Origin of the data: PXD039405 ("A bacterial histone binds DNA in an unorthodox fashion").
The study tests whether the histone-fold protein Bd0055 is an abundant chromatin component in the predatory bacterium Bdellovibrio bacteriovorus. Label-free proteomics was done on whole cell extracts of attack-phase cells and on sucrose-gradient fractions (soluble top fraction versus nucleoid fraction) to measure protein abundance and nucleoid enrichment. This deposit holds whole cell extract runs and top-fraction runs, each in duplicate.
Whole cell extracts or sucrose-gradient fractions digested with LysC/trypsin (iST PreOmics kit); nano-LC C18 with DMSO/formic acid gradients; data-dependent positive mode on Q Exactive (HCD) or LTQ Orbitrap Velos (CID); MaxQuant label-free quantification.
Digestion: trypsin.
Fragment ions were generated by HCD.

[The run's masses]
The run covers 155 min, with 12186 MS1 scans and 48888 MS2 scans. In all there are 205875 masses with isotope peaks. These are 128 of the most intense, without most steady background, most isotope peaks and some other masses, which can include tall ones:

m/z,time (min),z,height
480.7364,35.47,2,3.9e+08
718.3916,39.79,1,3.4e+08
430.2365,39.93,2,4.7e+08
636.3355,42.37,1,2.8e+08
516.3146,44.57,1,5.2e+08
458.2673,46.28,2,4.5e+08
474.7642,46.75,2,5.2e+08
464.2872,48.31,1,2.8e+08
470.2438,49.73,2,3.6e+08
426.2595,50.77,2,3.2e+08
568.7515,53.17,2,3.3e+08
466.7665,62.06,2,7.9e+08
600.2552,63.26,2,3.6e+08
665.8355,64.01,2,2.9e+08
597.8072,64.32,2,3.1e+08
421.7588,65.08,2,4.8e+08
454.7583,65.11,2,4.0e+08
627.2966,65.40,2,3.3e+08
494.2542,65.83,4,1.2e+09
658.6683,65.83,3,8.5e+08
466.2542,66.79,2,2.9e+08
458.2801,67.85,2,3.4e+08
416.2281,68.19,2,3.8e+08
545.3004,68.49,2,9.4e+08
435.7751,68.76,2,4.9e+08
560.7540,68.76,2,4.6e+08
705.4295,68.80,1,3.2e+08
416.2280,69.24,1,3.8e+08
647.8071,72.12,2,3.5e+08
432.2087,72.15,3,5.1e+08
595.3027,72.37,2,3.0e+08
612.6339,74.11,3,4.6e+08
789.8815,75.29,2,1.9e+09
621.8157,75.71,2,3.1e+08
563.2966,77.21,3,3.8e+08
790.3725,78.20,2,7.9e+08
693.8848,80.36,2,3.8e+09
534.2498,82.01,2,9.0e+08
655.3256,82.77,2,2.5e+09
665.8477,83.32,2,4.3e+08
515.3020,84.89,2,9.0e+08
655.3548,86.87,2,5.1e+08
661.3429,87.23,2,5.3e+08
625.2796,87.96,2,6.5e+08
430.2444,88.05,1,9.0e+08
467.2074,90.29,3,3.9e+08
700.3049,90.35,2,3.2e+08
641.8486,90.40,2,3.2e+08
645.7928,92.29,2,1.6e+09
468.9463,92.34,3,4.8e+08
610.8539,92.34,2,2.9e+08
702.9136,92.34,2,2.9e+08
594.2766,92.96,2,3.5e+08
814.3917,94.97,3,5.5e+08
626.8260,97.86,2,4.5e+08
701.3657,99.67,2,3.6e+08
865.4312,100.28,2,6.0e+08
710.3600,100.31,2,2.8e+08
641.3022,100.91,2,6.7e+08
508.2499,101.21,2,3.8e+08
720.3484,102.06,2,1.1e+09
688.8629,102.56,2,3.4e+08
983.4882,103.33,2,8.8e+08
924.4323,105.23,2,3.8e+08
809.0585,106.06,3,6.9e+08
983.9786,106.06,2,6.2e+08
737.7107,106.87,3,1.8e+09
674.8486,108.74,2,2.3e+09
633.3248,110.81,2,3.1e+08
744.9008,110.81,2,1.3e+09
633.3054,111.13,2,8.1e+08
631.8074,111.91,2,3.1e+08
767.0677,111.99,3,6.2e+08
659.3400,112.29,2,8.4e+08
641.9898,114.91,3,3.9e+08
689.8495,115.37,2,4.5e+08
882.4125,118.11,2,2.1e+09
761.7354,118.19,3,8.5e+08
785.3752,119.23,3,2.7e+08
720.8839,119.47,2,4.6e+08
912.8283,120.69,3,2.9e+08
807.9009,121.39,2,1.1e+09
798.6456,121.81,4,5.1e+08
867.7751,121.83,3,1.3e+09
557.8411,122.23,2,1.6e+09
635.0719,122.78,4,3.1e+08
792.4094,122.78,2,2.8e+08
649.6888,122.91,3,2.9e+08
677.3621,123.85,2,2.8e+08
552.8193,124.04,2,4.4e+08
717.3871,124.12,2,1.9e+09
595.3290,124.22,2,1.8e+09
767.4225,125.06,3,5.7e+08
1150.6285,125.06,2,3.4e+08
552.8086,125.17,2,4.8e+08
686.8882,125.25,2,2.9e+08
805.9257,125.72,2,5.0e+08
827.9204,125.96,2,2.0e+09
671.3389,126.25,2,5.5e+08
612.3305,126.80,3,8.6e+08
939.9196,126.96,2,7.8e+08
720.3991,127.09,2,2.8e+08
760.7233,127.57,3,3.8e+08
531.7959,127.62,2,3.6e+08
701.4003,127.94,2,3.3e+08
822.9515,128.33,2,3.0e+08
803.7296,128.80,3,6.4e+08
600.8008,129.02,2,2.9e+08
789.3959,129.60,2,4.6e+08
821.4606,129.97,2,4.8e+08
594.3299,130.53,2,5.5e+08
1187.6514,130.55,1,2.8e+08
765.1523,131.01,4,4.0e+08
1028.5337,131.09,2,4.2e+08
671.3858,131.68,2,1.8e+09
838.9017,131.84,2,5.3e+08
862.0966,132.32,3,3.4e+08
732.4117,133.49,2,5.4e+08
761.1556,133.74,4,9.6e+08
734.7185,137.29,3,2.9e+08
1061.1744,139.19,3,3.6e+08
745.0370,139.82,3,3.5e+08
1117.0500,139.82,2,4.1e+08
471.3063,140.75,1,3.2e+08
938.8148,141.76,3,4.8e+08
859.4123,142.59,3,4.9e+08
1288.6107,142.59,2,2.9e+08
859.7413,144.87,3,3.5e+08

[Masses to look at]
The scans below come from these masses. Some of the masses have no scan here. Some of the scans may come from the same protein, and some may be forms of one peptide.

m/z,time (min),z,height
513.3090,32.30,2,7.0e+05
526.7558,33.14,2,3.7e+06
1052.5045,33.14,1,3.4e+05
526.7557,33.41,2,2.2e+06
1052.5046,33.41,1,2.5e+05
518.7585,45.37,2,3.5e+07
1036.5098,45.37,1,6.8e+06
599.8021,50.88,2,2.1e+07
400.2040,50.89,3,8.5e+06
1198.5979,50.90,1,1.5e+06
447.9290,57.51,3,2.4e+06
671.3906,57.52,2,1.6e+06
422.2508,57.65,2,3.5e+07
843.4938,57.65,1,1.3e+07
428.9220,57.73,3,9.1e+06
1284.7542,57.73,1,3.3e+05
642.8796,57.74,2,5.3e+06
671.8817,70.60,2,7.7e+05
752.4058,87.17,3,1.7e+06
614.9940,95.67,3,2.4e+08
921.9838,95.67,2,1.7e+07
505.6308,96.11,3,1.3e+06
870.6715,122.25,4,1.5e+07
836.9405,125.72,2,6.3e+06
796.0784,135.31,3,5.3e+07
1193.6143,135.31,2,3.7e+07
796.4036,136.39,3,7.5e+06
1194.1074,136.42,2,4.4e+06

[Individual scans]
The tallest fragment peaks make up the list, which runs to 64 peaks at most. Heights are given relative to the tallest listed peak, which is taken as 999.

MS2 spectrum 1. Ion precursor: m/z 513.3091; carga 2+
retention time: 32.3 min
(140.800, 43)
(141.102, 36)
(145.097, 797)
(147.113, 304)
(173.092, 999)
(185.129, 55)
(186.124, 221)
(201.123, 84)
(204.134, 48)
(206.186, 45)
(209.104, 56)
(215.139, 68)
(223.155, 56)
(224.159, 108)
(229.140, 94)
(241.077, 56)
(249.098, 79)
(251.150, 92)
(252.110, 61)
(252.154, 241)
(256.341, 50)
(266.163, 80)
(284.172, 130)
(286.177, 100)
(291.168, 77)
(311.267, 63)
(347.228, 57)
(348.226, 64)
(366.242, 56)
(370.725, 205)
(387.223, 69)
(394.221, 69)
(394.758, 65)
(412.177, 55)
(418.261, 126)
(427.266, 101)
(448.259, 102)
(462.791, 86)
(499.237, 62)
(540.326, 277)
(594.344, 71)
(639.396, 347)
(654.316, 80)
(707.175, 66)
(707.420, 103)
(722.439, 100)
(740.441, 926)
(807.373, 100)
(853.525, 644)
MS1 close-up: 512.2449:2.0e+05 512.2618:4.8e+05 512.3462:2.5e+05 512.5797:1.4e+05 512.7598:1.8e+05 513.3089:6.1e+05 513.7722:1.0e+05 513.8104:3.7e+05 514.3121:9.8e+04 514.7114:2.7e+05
Matched peaks: 147.113 [y1 +K]; 284.172 [y2 +H]; 540.326 [y4 +K(+57.02)A]; 639.396 [y5 +V]; 740.441 [y6 +T]; 370.725 [y6++]; 853.525 [y7 +L]; 427.266 [y7++]; 173.092 [b2 +TA]; 286.177 [b3 +L]; 387.223 [b4 +T]; 266.163 [y2-H2O]; 418.261 [y7-H2O++]; 145.097 [a2]; 185.129 [internal AL]; 201.123 [internal TV]; 209.104 [internal AH]; 215.139 [internal LT]; 394.221 [internal K(+57.02)AH]
Best match: TALTVK(+57.02)AHK
Conf.: 70%
Alternatives: another sequence or form (confidence 30%)

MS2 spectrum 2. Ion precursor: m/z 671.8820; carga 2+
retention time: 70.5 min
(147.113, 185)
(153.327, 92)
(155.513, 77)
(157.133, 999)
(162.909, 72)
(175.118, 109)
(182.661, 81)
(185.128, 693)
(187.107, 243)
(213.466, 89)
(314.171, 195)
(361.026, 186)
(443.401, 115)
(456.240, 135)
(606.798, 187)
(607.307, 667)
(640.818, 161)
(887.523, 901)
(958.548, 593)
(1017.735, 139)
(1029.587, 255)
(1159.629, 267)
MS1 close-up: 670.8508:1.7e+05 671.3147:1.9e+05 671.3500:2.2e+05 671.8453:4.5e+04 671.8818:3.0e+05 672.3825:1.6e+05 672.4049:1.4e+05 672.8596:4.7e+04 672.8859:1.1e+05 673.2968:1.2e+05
Matched peaks: 147.113 [y1 +K]; 887.523 [y8]; 958.548 [y9 +A]; 1029.587 [y10 +A]; 185.128 [b2 +AI]; 314.171 [b3 +E]; 456.240 [b5 +AA]; 157.133 [a2]
Best match: AIEAAGGK(+58.01)VEVIK
Conf.: 35%
Alternatives: another sequence or form (confidence 65%)

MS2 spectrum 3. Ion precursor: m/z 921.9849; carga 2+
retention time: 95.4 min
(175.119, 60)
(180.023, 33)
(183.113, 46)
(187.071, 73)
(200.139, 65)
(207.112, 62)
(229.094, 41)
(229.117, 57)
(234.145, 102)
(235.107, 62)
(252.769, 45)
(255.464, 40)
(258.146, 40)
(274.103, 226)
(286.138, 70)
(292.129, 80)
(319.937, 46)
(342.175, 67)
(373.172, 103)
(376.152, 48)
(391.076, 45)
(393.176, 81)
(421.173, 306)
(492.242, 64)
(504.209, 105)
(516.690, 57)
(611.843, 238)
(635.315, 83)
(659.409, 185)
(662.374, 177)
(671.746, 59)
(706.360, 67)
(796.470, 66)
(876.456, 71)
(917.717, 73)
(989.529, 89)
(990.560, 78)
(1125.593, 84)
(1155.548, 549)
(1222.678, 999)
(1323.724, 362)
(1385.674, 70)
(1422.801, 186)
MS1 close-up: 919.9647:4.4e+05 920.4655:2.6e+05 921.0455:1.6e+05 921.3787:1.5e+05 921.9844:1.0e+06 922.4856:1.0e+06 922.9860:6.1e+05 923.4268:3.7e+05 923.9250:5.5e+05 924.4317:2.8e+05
Matched peaks: 234.145 [y2 +SK]; 659.409 [y7]; 796.470 [y8 +H]; 1222.678 [y12]; 611.843 [y12++]; 1323.724 [y13 +T]; 662.374 [y13++]; 1422.801 [y14 +V]; 235.107 [b2 +FS]; 292.129 [b3 +G]; 421.173 [b4 +E]; 207.112 [a2]; 393.176 [a4]; 187.071 [internal GE]; 229.117 [internal EV]; 274.103 [internal SGE]; 286.138 [internal GEV]; 373.172 [internal SGEV]; 635.315 [internal PESLHA]
Best match: FSGEVTPESLHAAGLISK
Conf.: 90%

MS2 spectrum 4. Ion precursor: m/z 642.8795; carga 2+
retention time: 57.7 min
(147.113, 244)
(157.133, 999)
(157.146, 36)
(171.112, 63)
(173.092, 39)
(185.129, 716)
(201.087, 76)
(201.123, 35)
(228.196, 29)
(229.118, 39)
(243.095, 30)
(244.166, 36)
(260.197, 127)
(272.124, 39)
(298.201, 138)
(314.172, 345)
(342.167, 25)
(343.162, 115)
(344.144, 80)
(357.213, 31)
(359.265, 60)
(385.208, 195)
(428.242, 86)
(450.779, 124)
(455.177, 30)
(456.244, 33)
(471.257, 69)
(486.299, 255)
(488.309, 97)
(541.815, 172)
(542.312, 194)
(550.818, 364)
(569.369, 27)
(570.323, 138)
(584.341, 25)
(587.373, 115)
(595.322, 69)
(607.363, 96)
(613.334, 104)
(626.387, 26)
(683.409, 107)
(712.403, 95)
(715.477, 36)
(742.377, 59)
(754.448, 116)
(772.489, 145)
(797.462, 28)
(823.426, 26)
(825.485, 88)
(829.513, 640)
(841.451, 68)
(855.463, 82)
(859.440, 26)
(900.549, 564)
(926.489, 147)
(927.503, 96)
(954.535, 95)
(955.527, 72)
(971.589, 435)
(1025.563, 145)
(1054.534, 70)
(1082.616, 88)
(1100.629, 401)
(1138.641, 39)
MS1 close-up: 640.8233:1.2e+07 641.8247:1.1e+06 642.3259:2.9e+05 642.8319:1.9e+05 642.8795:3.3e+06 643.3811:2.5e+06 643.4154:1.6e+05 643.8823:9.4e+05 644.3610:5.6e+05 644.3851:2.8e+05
Matched peaks: 147.113 [y1 +K]; 260.197 [y2 +I]; 359.265 [y3 +V]; 488.309 [y4 +E]; 587.373 [y5 +V]; 715.477 [y6 +K]; 772.489 [y7 +G]; 829.513 [y8 +G]; 900.549 [y9 +A]; 450.779 [y9++]; 971.589 [y10 +A]; 486.299 [y10++]; 1100.629 [y11 +E]; 550.818 [y11++]; 607.363 [y12++ +I]; 185.129 [b2 +AI]; 314.172 [b3 +E]; 385.208 [b4 +A]; 456.244 [b5 +A]; 926.489 [b10]; 1025.563 [b11 +V]; 1138.641 [b12 +I]; 569.369 [y5-H2O]; 1082.616 [y11-H2O]; 541.815 [y11-H2O++]; 157.133 [a2]; 357.213 [a4]; 173.092 [internal EA-CO]; 201.087 [internal EA]; 201.123 [internal VE-CO]; 229.118 [internal VE]; 272.124 [internal EAA]; 542.312 [y11-H2O++ M+1]
Best match: AIEAAGGKVEVIK
Conf.: 99%

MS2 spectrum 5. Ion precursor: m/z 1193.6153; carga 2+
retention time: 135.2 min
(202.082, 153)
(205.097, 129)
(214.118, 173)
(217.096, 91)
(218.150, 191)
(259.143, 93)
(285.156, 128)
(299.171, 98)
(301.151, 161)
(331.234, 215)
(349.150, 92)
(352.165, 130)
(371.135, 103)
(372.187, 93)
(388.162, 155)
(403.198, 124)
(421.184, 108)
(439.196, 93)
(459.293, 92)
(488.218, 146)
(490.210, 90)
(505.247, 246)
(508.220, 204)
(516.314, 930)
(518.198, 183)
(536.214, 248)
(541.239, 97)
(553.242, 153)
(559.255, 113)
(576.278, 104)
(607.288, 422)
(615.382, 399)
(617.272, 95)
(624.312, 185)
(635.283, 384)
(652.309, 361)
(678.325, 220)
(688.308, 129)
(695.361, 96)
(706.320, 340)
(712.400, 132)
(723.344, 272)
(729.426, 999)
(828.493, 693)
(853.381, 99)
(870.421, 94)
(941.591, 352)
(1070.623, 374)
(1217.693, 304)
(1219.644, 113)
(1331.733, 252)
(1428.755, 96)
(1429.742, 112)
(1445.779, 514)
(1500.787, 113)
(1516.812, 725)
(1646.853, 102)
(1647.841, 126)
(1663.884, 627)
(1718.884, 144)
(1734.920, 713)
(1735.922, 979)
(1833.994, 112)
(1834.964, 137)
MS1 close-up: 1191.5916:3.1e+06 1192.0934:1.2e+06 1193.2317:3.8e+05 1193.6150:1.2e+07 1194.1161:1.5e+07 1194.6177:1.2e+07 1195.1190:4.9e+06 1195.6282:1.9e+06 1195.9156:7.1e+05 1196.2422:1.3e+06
Matched peaks: 218.150 [y2 +AK]; 331.234 [y3 +L]; 459.293 [y4 +Q]; 516.314 [y5 +G]; 615.382 [y6 +V]; 729.426 [y7 +N]; 828.493 [y8 +V]; 1070.623 [y10 +EI]; 1217.693 [y11 +F]; 1331.733 [y12 +N]; 1445.779 [y13 +N]; 1516.812 [y14 +A]; 1663.884 [y15 +F]; 1734.920 [y16 +A]; 1833.994 [y17 +V]; 205.097 [b2 +FG]; 352.165 [b3 +F]; 439.196 [b4 +S]; 553.242 [b5 +N]; 652.309 [b6 +V]; 723.344 [b7 +A]; 870.421 [b8 +F]; 712.400 [y7-NH3]; 1428.755 [y13-NH3]; 1646.853 [y15-NH3]; 421.184 [b4-H2O]; 536.214 [b5-NH3]; 635.283 [b6-NH3]; 706.320 [b7-NH3]; 853.381 [b8-NH3]; 624.312 [a6]; 202.082 [internal SN]; 214.118 [internal NV]; 285.156 [internal NVA]; 299.171 [internal GQL]; 301.151 [internal SNV]; 349.150 [internal FSN]; 372.187 [internal SNVA]; 1735.922 [y16 M+1]
Best match: FGFSNVAFANNFEIVNVGQLAK
Conf.: 99%

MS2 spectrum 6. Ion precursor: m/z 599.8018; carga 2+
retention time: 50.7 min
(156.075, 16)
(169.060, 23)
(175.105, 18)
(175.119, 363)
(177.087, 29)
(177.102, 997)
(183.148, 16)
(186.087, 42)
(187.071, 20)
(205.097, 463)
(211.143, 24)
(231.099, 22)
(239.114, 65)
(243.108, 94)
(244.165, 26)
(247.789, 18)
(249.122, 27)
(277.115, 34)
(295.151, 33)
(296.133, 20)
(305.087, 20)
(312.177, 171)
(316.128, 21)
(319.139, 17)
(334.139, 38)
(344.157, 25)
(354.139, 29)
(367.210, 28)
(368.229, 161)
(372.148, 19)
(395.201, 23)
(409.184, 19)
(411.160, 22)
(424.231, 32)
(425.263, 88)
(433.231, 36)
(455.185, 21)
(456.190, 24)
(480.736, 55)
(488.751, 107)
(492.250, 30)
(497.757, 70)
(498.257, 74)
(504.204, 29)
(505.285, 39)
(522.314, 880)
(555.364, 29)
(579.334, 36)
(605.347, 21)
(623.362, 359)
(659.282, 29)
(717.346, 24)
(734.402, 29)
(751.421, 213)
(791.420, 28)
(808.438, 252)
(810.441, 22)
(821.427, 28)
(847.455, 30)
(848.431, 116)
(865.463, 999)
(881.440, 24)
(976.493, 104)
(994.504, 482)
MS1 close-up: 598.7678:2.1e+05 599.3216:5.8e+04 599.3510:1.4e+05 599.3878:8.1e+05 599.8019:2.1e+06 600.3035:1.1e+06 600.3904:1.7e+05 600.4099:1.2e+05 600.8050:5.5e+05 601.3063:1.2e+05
Matched peaks: 175.119 [y1 +R]; 312.177 [y2 +H]; 425.263 [y3 +L]; 522.314 [y4 +P]; 623.362 [y5 +T]; 751.421 [y6 +Q]; 808.438 [y7 +G]; 865.463 [y8 +G]; 433.231 [y8++]; 994.504 [y9 +E]; 497.757 [y9++]; 205.097 [b2 +GF]; 334.139 [b3 +E]; 295.151 [y2-NH3]; 505.285 [y4-NH3]; 605.347 [y5-H2O]; 734.402 [y6-NH3]; 367.210 [y6-H2O++]; 791.420 [y7-NH3]; 847.455 [y8-H2O]; 848.431 [y8-NH3]; 424.231 [y8-H2O++]; 976.493 [y9-H2O]; 488.751 [y9-H2O++]; 316.128 [b3-H2O]; 659.282 [b7-H2O]; 177.102 [a2]; 169.060 [internal EG-H2O]; 183.148 [internal PL-CO]; 186.087 [internal GQ]; 187.071 [internal EG]; 211.143 [internal PL]; 243.108 [internal GGQ]; 344.157 [internal GGQT]; 372.148 [internal EGGQ]; 498.257 [y9++ M+1]
Best match: GFEGGQTPLHR
Conf.: 99%

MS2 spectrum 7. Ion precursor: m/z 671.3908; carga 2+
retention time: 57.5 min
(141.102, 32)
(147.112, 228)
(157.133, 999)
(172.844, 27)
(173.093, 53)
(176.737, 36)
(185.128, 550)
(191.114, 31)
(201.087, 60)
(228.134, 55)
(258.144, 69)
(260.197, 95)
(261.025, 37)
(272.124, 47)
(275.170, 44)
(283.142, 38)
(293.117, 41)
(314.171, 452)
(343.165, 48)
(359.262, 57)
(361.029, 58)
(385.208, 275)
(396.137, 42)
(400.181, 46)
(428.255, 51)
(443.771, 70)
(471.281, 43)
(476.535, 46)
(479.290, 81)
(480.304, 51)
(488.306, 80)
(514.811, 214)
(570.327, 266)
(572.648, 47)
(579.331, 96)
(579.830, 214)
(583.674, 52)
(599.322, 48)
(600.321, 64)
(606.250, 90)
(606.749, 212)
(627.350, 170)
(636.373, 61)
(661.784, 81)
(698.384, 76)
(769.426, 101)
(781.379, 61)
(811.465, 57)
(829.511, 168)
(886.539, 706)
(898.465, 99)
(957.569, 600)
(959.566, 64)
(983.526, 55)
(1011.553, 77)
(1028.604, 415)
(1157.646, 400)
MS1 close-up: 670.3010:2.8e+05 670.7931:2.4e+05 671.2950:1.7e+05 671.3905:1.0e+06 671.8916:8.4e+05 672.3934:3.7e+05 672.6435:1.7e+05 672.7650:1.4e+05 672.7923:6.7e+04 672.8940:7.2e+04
Relative to scan 4, the neutral mass is about 57.02 Da heavier. Recurring here: that scan's b2, b3, b4, y1, y2, y3 and y4. Shifted by that mass, divided by the ion's charge: that scan's b10 to 983.526, y7 to 829.511, y8 to 886.539, y9 to 957.569, y9++ to 479.290.
Matched peaks: 147.112 [y1 +K]; 260.197 [y2 +I]; 359.262 [y3 +V]; 488.306 [y4 +E]; 829.511 [y7 +GK(+57.02)V]; 886.539 [y8 +G]; 443.771 [y8++]; 957.569 [y9 +A]; 479.290 [y9++]; 1028.604 [y10 +A]; 514.811 [y10++]; 1157.646 [y11 +E]; 579.331 [y11++]; 185.128 [b2 +AI]; 314.171 [b3 +E]; 385.208 [b4 +A]; 983.526 [b10]; 471.281 [y4-NH3]; 570.327 [y11-H2O++]; 627.350 [y12-NH3++]; 157.133 [a2]; 173.093 [internal EA-CO]; 201.087 [internal EA]; 272.124 [internal EAA]
Best match: AIEAAGGK(+57.02)VEVIK
Conf.: 65%
Alternatives: another sequence or form (confidence 35%)

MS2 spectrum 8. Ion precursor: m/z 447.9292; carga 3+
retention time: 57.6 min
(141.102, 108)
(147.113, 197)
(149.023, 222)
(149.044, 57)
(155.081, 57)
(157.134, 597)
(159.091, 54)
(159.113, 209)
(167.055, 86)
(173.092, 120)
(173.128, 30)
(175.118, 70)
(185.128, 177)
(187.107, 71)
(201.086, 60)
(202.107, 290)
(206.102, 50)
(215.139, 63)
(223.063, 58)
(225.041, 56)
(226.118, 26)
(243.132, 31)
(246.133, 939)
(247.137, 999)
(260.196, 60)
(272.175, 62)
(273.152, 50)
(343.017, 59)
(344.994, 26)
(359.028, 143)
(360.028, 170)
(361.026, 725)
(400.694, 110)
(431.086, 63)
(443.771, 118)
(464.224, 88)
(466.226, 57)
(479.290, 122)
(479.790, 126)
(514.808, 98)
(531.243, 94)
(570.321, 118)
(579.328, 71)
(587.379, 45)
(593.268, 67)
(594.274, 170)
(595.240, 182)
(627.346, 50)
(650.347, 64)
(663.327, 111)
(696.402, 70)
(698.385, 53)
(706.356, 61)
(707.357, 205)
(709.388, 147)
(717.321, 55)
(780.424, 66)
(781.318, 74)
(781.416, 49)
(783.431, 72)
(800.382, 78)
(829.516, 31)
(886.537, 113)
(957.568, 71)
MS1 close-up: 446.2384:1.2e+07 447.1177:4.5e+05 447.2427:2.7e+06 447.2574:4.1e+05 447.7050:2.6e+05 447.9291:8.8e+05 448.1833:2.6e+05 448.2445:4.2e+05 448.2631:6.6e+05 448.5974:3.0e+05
Against scan 4, this peptide measures about 57.02 Da heavier. Recurring here: that scan's b2, y1, y2 and y5. Shifted by that mass, divided by the ion's charge: that scan's y7 to 829.516, y8 to 886.537, y9 to 957.568, y9++ to 479.290, y10++ to 514.808.
Matched peaks: 147.113 [y1 +K]; 260.196 [y2 +I]; 587.379 [y5 +VEV]; 829.516 [y7 +GK(+57.02)]; 886.537 [y8 +G]; 443.771 [y8++]; 957.568 [y9 +A]; 479.290 [y9++]; 514.808 [y10++ +A]; 579.328 [y11++ +E]; 185.128 [b2 +AI]; 570.321 [y11-H2O++]; 157.134 [a2]; 479.790 [y9++ M+1]
Best match: AIEAAGGK(+57.02)VEVIK
Conf.: 70%
Alternatives: another sequence or form (confidence 30%)

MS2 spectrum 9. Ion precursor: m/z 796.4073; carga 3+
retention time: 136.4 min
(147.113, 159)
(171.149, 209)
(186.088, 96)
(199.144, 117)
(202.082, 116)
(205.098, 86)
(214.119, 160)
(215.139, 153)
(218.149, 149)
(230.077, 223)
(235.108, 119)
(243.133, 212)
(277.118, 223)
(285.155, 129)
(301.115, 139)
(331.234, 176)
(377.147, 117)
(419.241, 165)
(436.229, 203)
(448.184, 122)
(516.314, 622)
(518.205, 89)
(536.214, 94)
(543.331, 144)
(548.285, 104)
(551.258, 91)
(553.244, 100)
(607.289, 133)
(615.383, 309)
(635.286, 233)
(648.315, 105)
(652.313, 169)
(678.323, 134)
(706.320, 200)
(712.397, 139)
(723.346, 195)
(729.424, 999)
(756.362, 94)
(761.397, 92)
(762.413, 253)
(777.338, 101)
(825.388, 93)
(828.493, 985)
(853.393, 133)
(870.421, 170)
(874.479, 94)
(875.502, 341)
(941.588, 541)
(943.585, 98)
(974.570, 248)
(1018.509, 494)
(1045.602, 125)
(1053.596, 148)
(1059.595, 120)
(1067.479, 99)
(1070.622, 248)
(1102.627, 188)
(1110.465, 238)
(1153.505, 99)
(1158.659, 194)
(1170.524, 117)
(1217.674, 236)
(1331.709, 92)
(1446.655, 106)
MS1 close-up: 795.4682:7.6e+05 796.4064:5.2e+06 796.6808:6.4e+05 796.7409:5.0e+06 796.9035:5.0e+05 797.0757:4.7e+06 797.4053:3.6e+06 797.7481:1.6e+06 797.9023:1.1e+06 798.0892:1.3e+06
Matched peaks: 147.113 [y1 +K]; 218.149 [y2 +A]; 331.234 [y3 +L]; 516.314 [y5 +GQ]; 615.383 [y6 +V]; 729.424 [y7 +N]; 828.493 [y8 +V]; 941.588 [y9 +I]; 1070.622 [y10 +E]; 1217.674 [y11 +F]; 1331.709 [y12 +N]; 1018.509 [y19++]; 205.098 [b2 +FG]; 553.244 [b5 +FSN]; 652.313 [b6 +V]; 723.346 [b7 +A]; 870.421 [b8 +F]; 1170.524 [b11 +AN(+0.98)N]; 1446.655 [b13 +FE]; 712.397 [y7-NH3]; 1053.596 [y10-NH3]; 536.214 [b5-NH3]; 635.286 [b6-NH3]; 706.320 [b7-NH3]; 853.393 [b8-NH3]; 1153.505 [b11-NH3]; 186.088 [internal GQ]; 202.082 [internal SN]; 214.119 [internal NV]; 215.139 [internal EI-CO]; 230.077 [internal N(+0.98)N]; 235.108 [internal FS]; 243.133 [internal EI]; 277.118 [internal FE]; 285.155 [internal NVA]; 301.115 [internal AN(+0.98)N]; 377.147 [internal N(+0.98)NF]; 448.184 [internal FAN(+0.98)N]
Best match: FGFSNVAFAN(+0.98)NFEIVNVGQLAK
Conf.: 50%
Alternatives: FGFSNVAFANN(+0.98)FEIVNVGQLAK (confidence 45%)

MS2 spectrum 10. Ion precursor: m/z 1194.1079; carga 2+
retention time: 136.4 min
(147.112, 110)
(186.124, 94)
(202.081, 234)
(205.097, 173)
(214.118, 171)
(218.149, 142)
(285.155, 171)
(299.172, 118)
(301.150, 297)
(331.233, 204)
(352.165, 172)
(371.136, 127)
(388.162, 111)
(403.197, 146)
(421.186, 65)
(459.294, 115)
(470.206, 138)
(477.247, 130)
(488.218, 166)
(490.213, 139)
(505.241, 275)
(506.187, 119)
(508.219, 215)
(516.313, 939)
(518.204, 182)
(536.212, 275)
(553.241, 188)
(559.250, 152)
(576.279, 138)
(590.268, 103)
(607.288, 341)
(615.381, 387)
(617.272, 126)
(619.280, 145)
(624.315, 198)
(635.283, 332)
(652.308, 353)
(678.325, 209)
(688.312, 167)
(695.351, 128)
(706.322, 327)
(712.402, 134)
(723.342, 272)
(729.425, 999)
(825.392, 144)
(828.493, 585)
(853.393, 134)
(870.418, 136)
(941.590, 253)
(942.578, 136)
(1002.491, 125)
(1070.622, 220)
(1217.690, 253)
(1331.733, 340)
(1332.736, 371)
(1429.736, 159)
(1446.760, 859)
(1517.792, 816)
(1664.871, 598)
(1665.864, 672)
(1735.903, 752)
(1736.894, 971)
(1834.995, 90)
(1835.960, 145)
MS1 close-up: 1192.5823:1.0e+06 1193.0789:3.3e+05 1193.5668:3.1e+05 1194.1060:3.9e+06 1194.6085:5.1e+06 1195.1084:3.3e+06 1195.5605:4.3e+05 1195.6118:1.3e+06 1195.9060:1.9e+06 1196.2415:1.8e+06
Relative to scan 5, the neutral mass is about 0.99 Da heavier. Shared peaks include scan 5's y4, y5, y6, y7, y8, y10, y11 and y12. Moved by the same mass: that scan's y13 to 1446.760, y14 to 1517.792, y15 to 1664.871, y16 to 1735.903.
Matched peaks: 147.112 [y1 +K]; 218.149 [y2 +A]; 331.233 [y3 +L]; 459.294 [y4 +Q]; 516.313 [y5 +G]; 615.381 [y6 +V]; 729.425 [y7 +N]; 828.493 [y8 +V]; 1070.622 [y10 +EI]; 1217.690 [y11 +F]; 1331.733 [y12 +N]; 1446.760 [y13 +N(+0.98)]; 1517.792 [y14 +A]; 1664.871 [y15 +F]; 1735.903 [y16 +A]; 205.097 [b2 +FG]; 352.165 [b3 +F]; 553.241 [b5 +SN]; 652.308 [b6 +V]; 723.342 [b7 +A]; 870.418 [b8 +F]; 712.402 [y7-NH3]; 1429.736 [y13-NH3]; 421.186 [b4-H2O]; 536.212 [b5-NH3]; 635.283 [b6-NH3]; 706.322 [b7-NH3]; 853.393 [b8-NH3]; 624.315 [a6]; 695.351 [a7]; 186.124 [internal NV-CO]; 202.081 [internal SN]; 214.118 [internal NV]; 285.155 [internal NVA]; 299.172 [internal GQL]; 301.150 [internal SNV]; 506.187 [internal N(+0.98)NFE]; 1332.736 [y12 M+1]; 1665.864 [y15 M+1]; 1736.894 [y16 M+1]
Best match: FGFSNVAFAN(+0.98)NFEIVNVGQLAK
Conf.: 80%
Alternatives: FGFSNVAFANN(+0.98)FEIVNVGQLAK (confidence 15%)

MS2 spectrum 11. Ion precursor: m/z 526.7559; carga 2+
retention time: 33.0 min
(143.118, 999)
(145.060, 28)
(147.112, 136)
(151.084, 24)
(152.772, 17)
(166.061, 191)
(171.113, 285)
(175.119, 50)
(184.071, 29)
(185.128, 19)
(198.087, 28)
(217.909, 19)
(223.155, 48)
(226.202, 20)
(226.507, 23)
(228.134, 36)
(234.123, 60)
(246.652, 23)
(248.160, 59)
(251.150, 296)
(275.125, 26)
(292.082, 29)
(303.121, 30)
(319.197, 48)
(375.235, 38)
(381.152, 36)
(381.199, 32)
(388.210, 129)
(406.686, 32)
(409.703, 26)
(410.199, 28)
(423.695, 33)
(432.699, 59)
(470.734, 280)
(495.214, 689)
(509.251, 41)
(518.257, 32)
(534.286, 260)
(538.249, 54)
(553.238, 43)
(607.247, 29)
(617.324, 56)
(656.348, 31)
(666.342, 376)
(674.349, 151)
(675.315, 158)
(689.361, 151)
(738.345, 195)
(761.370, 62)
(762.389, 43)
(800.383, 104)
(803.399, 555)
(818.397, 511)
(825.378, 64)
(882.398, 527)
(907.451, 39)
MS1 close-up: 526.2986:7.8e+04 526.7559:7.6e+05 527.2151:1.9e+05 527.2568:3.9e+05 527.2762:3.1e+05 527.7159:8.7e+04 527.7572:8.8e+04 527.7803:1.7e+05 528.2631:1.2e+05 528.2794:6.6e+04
Matched peaks: 147.112 [y1 +K]; 248.160 [y2 +T]; 319.197 [y3 +A]; 534.286 [y6 +GGT]; 738.345 [y8 +GM(+15.99)]; 825.378 [y9 +S]; 882.398 [y10 +G]; 171.113 [b2 +GI]; 228.134 [b3 +G]; 617.324 [y7-CH4SO]; 674.349 [y8-CH4SO]; 818.397 [y10-CH4SO]; 432.699 [y10-H2O++]; 143.118 [a2]
Best match: GIGSGM(+15.99)GGTATK
Conf.: 99%

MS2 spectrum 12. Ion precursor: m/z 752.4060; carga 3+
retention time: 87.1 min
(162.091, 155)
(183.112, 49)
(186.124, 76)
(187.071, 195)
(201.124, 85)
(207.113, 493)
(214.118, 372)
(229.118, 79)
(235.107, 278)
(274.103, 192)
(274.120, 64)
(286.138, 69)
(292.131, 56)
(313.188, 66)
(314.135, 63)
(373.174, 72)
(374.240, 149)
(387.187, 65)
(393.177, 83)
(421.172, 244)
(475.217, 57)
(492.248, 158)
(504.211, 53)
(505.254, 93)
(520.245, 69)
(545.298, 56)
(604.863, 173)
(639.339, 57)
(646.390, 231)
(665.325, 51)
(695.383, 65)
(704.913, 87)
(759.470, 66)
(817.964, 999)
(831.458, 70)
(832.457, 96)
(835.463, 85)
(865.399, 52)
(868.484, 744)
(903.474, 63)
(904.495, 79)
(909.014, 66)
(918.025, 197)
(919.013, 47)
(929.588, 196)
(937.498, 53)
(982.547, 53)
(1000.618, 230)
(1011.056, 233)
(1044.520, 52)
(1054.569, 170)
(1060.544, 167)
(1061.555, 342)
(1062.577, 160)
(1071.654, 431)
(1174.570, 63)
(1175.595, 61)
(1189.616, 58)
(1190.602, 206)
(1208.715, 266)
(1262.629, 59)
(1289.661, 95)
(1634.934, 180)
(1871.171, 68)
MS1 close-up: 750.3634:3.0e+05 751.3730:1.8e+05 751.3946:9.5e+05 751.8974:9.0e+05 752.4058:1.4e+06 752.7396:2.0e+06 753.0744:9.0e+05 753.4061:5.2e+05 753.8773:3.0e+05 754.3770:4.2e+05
Relative to scan 3, the neutral mass is about 412.24 Da heavier. Shared peaks include scan 3's b2, b3 and b4. Moved by the same mass, divided by the ion's charge: scan 3's y2 to 646.390 (y6 here), y7 to 1071.654 (y11 here), y8 to 1208.715 (y12 here), y12 to 1634.934 (y16 here), y12++ to 817.964 (y16++ here).
Matched peaks: 374.240 [y4]; 646.390 [y6 +SK(+57.02)]; 759.470 [y7 +I]; 929.588 [y9 +GL]; 1000.618 [y10 +A]; 1071.654 [y11 +A]; 1208.715 [y12 +H]; 604.863 [y12++]; 704.913 [y14++ +SL]; 1634.934 [y16 +PE]; 817.964 [y16++]; 868.484 [y17++ +T]; 918.025 [y18++ +V]; 982.547 [y19++ +E]; 1011.056 [y20++ +G]; 1054.569 [y21++ +S]; 235.107 [b2 +FS]; 292.131 [b3 +G]; 421.172 [b4 +E]; 520.245 [b5 +V]; 909.014 [y18-H2O++]; 274.120 [b3-H2O]; 207.113 [a2]; 393.177 [a4]; 492.248 [a5]; 183.112 [internal VT-H2O]; 187.071 [internal GE]; 201.124 [internal VT]; 229.118 [internal EV]; 274.103 [internal SGE]; 286.138 [internal GEV]; 313.188 [internal AAGL]; 314.135 [internal PES]; 373.174 [internal SGEV]; 387.187 [internal GEVT]
Best match: FSGEVTPESLHAAGLISK(+57.02)GAVK
Conf.: 70%
Alternatives: another sequence or form (confidence 30%)

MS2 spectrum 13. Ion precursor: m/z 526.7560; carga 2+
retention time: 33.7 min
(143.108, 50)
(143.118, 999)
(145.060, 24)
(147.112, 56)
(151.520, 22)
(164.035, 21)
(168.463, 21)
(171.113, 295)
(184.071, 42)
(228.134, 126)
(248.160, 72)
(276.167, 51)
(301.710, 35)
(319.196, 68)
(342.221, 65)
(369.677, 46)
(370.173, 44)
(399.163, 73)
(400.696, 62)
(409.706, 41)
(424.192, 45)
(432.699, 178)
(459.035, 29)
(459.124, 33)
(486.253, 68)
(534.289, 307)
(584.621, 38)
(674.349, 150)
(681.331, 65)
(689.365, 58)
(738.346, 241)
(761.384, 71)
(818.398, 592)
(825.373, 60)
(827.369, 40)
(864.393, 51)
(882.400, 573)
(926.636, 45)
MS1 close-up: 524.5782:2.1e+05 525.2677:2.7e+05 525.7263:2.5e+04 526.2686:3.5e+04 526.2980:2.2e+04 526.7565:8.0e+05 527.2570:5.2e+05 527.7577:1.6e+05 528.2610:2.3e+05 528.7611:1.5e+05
The same precursor as scan 11. The peaks in common include that scan's b3, y1, y2, y3, y6, y8, y9 and y10.
Matched peaks: 147.112 [y1 +K]; 248.160 [y2 +T]; 319.196 [y3 +A]; 534.289 [y6 +GGT]; 681.331 [y7 +M(+15.99)]; 738.346 [y8 +G]; 369.677 [y8++]; 825.373 [y9 +S]; 882.400 [y10 +G]; 171.113 [b2 +GI]; 228.134 [b3 +G]; 674.349 [y8-CH4SO]; 761.384 [y9-CH4SO]; 818.398 [y10-CH4SO]; 864.393 [y10-H2O]; 432.699 [y10-H2O++]; 143.118 [a2]; 145.060 [internal GS]
Best match: GIGSGM(+15.99)GGTATK
Conf.: 99%

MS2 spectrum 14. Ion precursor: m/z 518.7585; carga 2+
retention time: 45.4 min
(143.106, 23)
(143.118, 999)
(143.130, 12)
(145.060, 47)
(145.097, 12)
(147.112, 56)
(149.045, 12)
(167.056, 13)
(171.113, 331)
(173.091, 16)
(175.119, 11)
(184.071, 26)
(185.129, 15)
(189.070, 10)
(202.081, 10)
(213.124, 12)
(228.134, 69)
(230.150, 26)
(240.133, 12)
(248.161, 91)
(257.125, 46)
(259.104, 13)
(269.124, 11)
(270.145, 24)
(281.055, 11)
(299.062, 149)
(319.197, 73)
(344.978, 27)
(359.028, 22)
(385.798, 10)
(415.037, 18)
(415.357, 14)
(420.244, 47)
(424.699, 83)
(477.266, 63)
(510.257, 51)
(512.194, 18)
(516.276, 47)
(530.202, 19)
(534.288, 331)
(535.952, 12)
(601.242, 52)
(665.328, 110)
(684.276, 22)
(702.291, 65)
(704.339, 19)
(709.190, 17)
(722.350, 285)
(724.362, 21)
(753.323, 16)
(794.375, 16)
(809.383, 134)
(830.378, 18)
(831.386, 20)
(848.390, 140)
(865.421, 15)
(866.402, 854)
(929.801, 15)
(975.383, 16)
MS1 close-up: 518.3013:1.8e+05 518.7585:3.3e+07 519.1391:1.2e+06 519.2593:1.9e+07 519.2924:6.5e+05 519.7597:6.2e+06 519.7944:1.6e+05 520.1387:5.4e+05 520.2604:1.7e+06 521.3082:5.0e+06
Compared with scan 11, the neutral mass is about 15.99 Da lighter. The peaks in common include that scan's b2, b3, y1, y2, y3 and y6. Shifted by that mass: that scan's y8 to 722.350, y9 to 809.383, y10 to 866.402.
Matched peaks: 147.112 [y1 +K]; 248.161 [y2 +T]; 319.197 [y3 +A]; 420.244 [y4 +T]; 477.266 [y5 +G]; 534.288 [y6 +G]; 665.328 [y7 +M]; 722.350 [y8 +G]; 809.383 [y9 +S]; 866.402 [y10 +G]; 171.113 [b2 +GI]; 228.134 [b3 +G]; 230.150 [y2-H2O]; 516.276 [y6-H2O]; 704.339 [y8-H2O]; 848.390 [y10-H2O]; 424.699 [y10-H2O++]; 143.118 [a2]; 145.060 [internal GS]; 145.097 [internal TA-CO]; 173.091 [internal TA]; 184.071 [internal GSG-H2O]; 189.070 [internal GM]; 202.081 [internal GSG]
Best match: GIGSGMGGTATK
Conf.: 99%

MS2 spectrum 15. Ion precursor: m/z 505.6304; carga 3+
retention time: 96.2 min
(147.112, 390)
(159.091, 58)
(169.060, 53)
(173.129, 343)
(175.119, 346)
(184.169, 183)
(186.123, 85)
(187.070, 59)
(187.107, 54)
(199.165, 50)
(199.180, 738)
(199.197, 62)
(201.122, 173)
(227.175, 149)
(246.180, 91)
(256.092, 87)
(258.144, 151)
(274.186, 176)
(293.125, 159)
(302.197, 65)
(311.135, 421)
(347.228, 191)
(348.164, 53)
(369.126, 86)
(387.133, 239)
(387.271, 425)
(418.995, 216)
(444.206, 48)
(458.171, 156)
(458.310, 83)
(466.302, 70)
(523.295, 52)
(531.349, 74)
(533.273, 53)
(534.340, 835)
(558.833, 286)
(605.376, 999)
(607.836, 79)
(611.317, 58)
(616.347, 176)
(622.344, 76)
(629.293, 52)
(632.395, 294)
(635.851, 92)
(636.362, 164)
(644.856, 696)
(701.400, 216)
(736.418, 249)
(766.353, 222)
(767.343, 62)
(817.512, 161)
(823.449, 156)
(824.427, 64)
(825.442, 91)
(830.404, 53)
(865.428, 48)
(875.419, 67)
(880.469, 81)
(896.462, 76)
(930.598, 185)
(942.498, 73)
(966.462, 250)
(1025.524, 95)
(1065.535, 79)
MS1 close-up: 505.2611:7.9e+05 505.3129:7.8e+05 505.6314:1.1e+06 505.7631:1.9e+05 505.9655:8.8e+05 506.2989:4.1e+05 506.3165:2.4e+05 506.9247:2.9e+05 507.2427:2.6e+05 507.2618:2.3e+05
Matched peaks: 147.112 [y1 +K]; 246.180 [y2 +V]; 347.228 [y3 +T]; 531.349 [y5 +AL]; 632.395 [y6 +T]; 616.347 [y11++]; 644.856 [y12++ +G]; 701.400 [y13++ +L]; 227.175 [b2 +IL]; 607.836 [y11-NH3++]; 635.851 [y12-H2O++]; 199.180 [a2]
Best match: ILGNGELK(+58.01)TALTVK
Conf.: 70%
Alternatives: another sequence or form (confidence 30%)

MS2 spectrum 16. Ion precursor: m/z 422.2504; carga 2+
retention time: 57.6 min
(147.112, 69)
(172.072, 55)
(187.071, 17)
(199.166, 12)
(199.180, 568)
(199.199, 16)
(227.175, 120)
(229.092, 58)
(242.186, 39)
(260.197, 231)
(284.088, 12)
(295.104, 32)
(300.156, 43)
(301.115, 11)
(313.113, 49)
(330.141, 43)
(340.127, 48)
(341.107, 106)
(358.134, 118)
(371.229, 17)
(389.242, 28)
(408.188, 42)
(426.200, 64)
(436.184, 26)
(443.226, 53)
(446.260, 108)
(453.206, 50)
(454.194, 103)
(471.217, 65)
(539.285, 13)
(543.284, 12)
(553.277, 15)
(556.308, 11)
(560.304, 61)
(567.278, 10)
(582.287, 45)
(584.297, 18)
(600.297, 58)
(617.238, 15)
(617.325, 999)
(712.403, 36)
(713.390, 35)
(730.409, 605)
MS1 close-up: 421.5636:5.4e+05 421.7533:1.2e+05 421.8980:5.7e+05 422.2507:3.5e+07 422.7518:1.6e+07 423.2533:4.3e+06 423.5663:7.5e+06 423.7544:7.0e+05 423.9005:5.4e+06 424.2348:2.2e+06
Matched peaks: 147.112 [y1 +K]; 260.197 [y2 +L]; 389.242 [y3 +E]; 446.260 [y4 +G]; 560.304 [y5 +N]; 617.325 [y6 +G]; 730.409 [y7 +L]; 227.175 [b2 +IL]; 584.297 [b6]; 242.186 [y2-H2O]; 371.229 [y3-H2O]; 600.297 [y6-NH3]; 712.403 [y7-H2O]; 567.278 [b6-NH3]; 199.180 [a2]; 556.308 [a6]; 172.072 [internal GN]; 187.071 [internal GE]; 229.092 [internal GNG]; 300.156 [internal GEL]; 301.115 [internal NGE]; 358.134 [internal GNGE]
Best match: ILGNGELK
Conf.: 99%

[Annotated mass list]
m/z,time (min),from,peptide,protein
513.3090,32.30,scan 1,TALTVK(+57.02)AHK (uncertain),"rplO, if the peptide is right"
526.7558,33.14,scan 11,GIGSGM(+15.99)GGTATK,rplO
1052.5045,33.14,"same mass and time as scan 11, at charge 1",GIGSGM(+15.99)GGTATK,rplO
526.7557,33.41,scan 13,GIGSGM(+15.99)GGTATK,rplO
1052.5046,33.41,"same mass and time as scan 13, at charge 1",GIGSGM(+15.99)GGTATK,rplO
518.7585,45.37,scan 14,GIGSGMGGTATK,rplO
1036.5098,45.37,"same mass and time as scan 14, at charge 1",GIGSGMGGTATK,rplO
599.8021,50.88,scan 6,GFEGGQTPLHR,rplO
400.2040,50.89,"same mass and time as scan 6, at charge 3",GFEGGQTPLHR,rplO
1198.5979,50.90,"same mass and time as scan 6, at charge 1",GFEGGQTPLHR,rplO
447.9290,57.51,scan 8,AIEAAGGK(+57.02)VEVIK (uncertain),"rplO, if the peptide is right"
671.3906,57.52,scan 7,AIEAAGGK(+57.02)VEVIK (uncertain),"rplO, if the peptide is right"
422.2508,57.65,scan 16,ILGNGELK,rplO
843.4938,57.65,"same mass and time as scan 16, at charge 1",ILGNGELK,rplO
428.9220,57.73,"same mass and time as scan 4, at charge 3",AIEAAGGKVEVIK,rplO
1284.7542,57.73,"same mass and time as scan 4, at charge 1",AIEAAGGKVEVIK,rplO
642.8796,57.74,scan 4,AIEAAGGKVEVIK,rplO
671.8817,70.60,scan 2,AIEAAGGK(+58.01)VEVIK (only a guess),"rplO, if the peptide is right"
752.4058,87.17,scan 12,FSGEVTPESLHAAGLISK(+57.02)GAVK (uncertain),"rplO, if the peptide is right"
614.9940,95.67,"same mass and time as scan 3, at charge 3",FSGEVTPESLHAAGLISK,rplO
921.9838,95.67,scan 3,FSGEVTPESLHAAGLISK,rplO
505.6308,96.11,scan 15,ILGNGELK(+58.01)TALTVK (uncertain),"rplO, if the peptide is right"
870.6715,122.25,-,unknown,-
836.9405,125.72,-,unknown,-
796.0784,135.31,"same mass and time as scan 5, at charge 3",FGFSNVAFANNFEIVNVGQLAK,rplO
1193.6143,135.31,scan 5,FGFSNVAFANNFEIVNVGQLAK,rplO
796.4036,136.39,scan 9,FGFSNVAFAN(+0.98)NFEIVNVGQLAK (site uncertain),rplO
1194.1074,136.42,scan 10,FGFSNVAFAN(+0.98)NFEIVNVGQLAK (site uncertain),rplO

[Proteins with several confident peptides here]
- Scans 3, 4, 5, 6, 9, 10, 11, 13, 14 and 16: 6 peptides of Large ribosomal subunit protein uL15 (rplO, Q6MJ31). These scans cover residues 23-34, 50-60, 65-104, 109-116 and 133-145 of its 145 residues. Scans 1, 2, 7, 8, 12 and 15 may belong here too.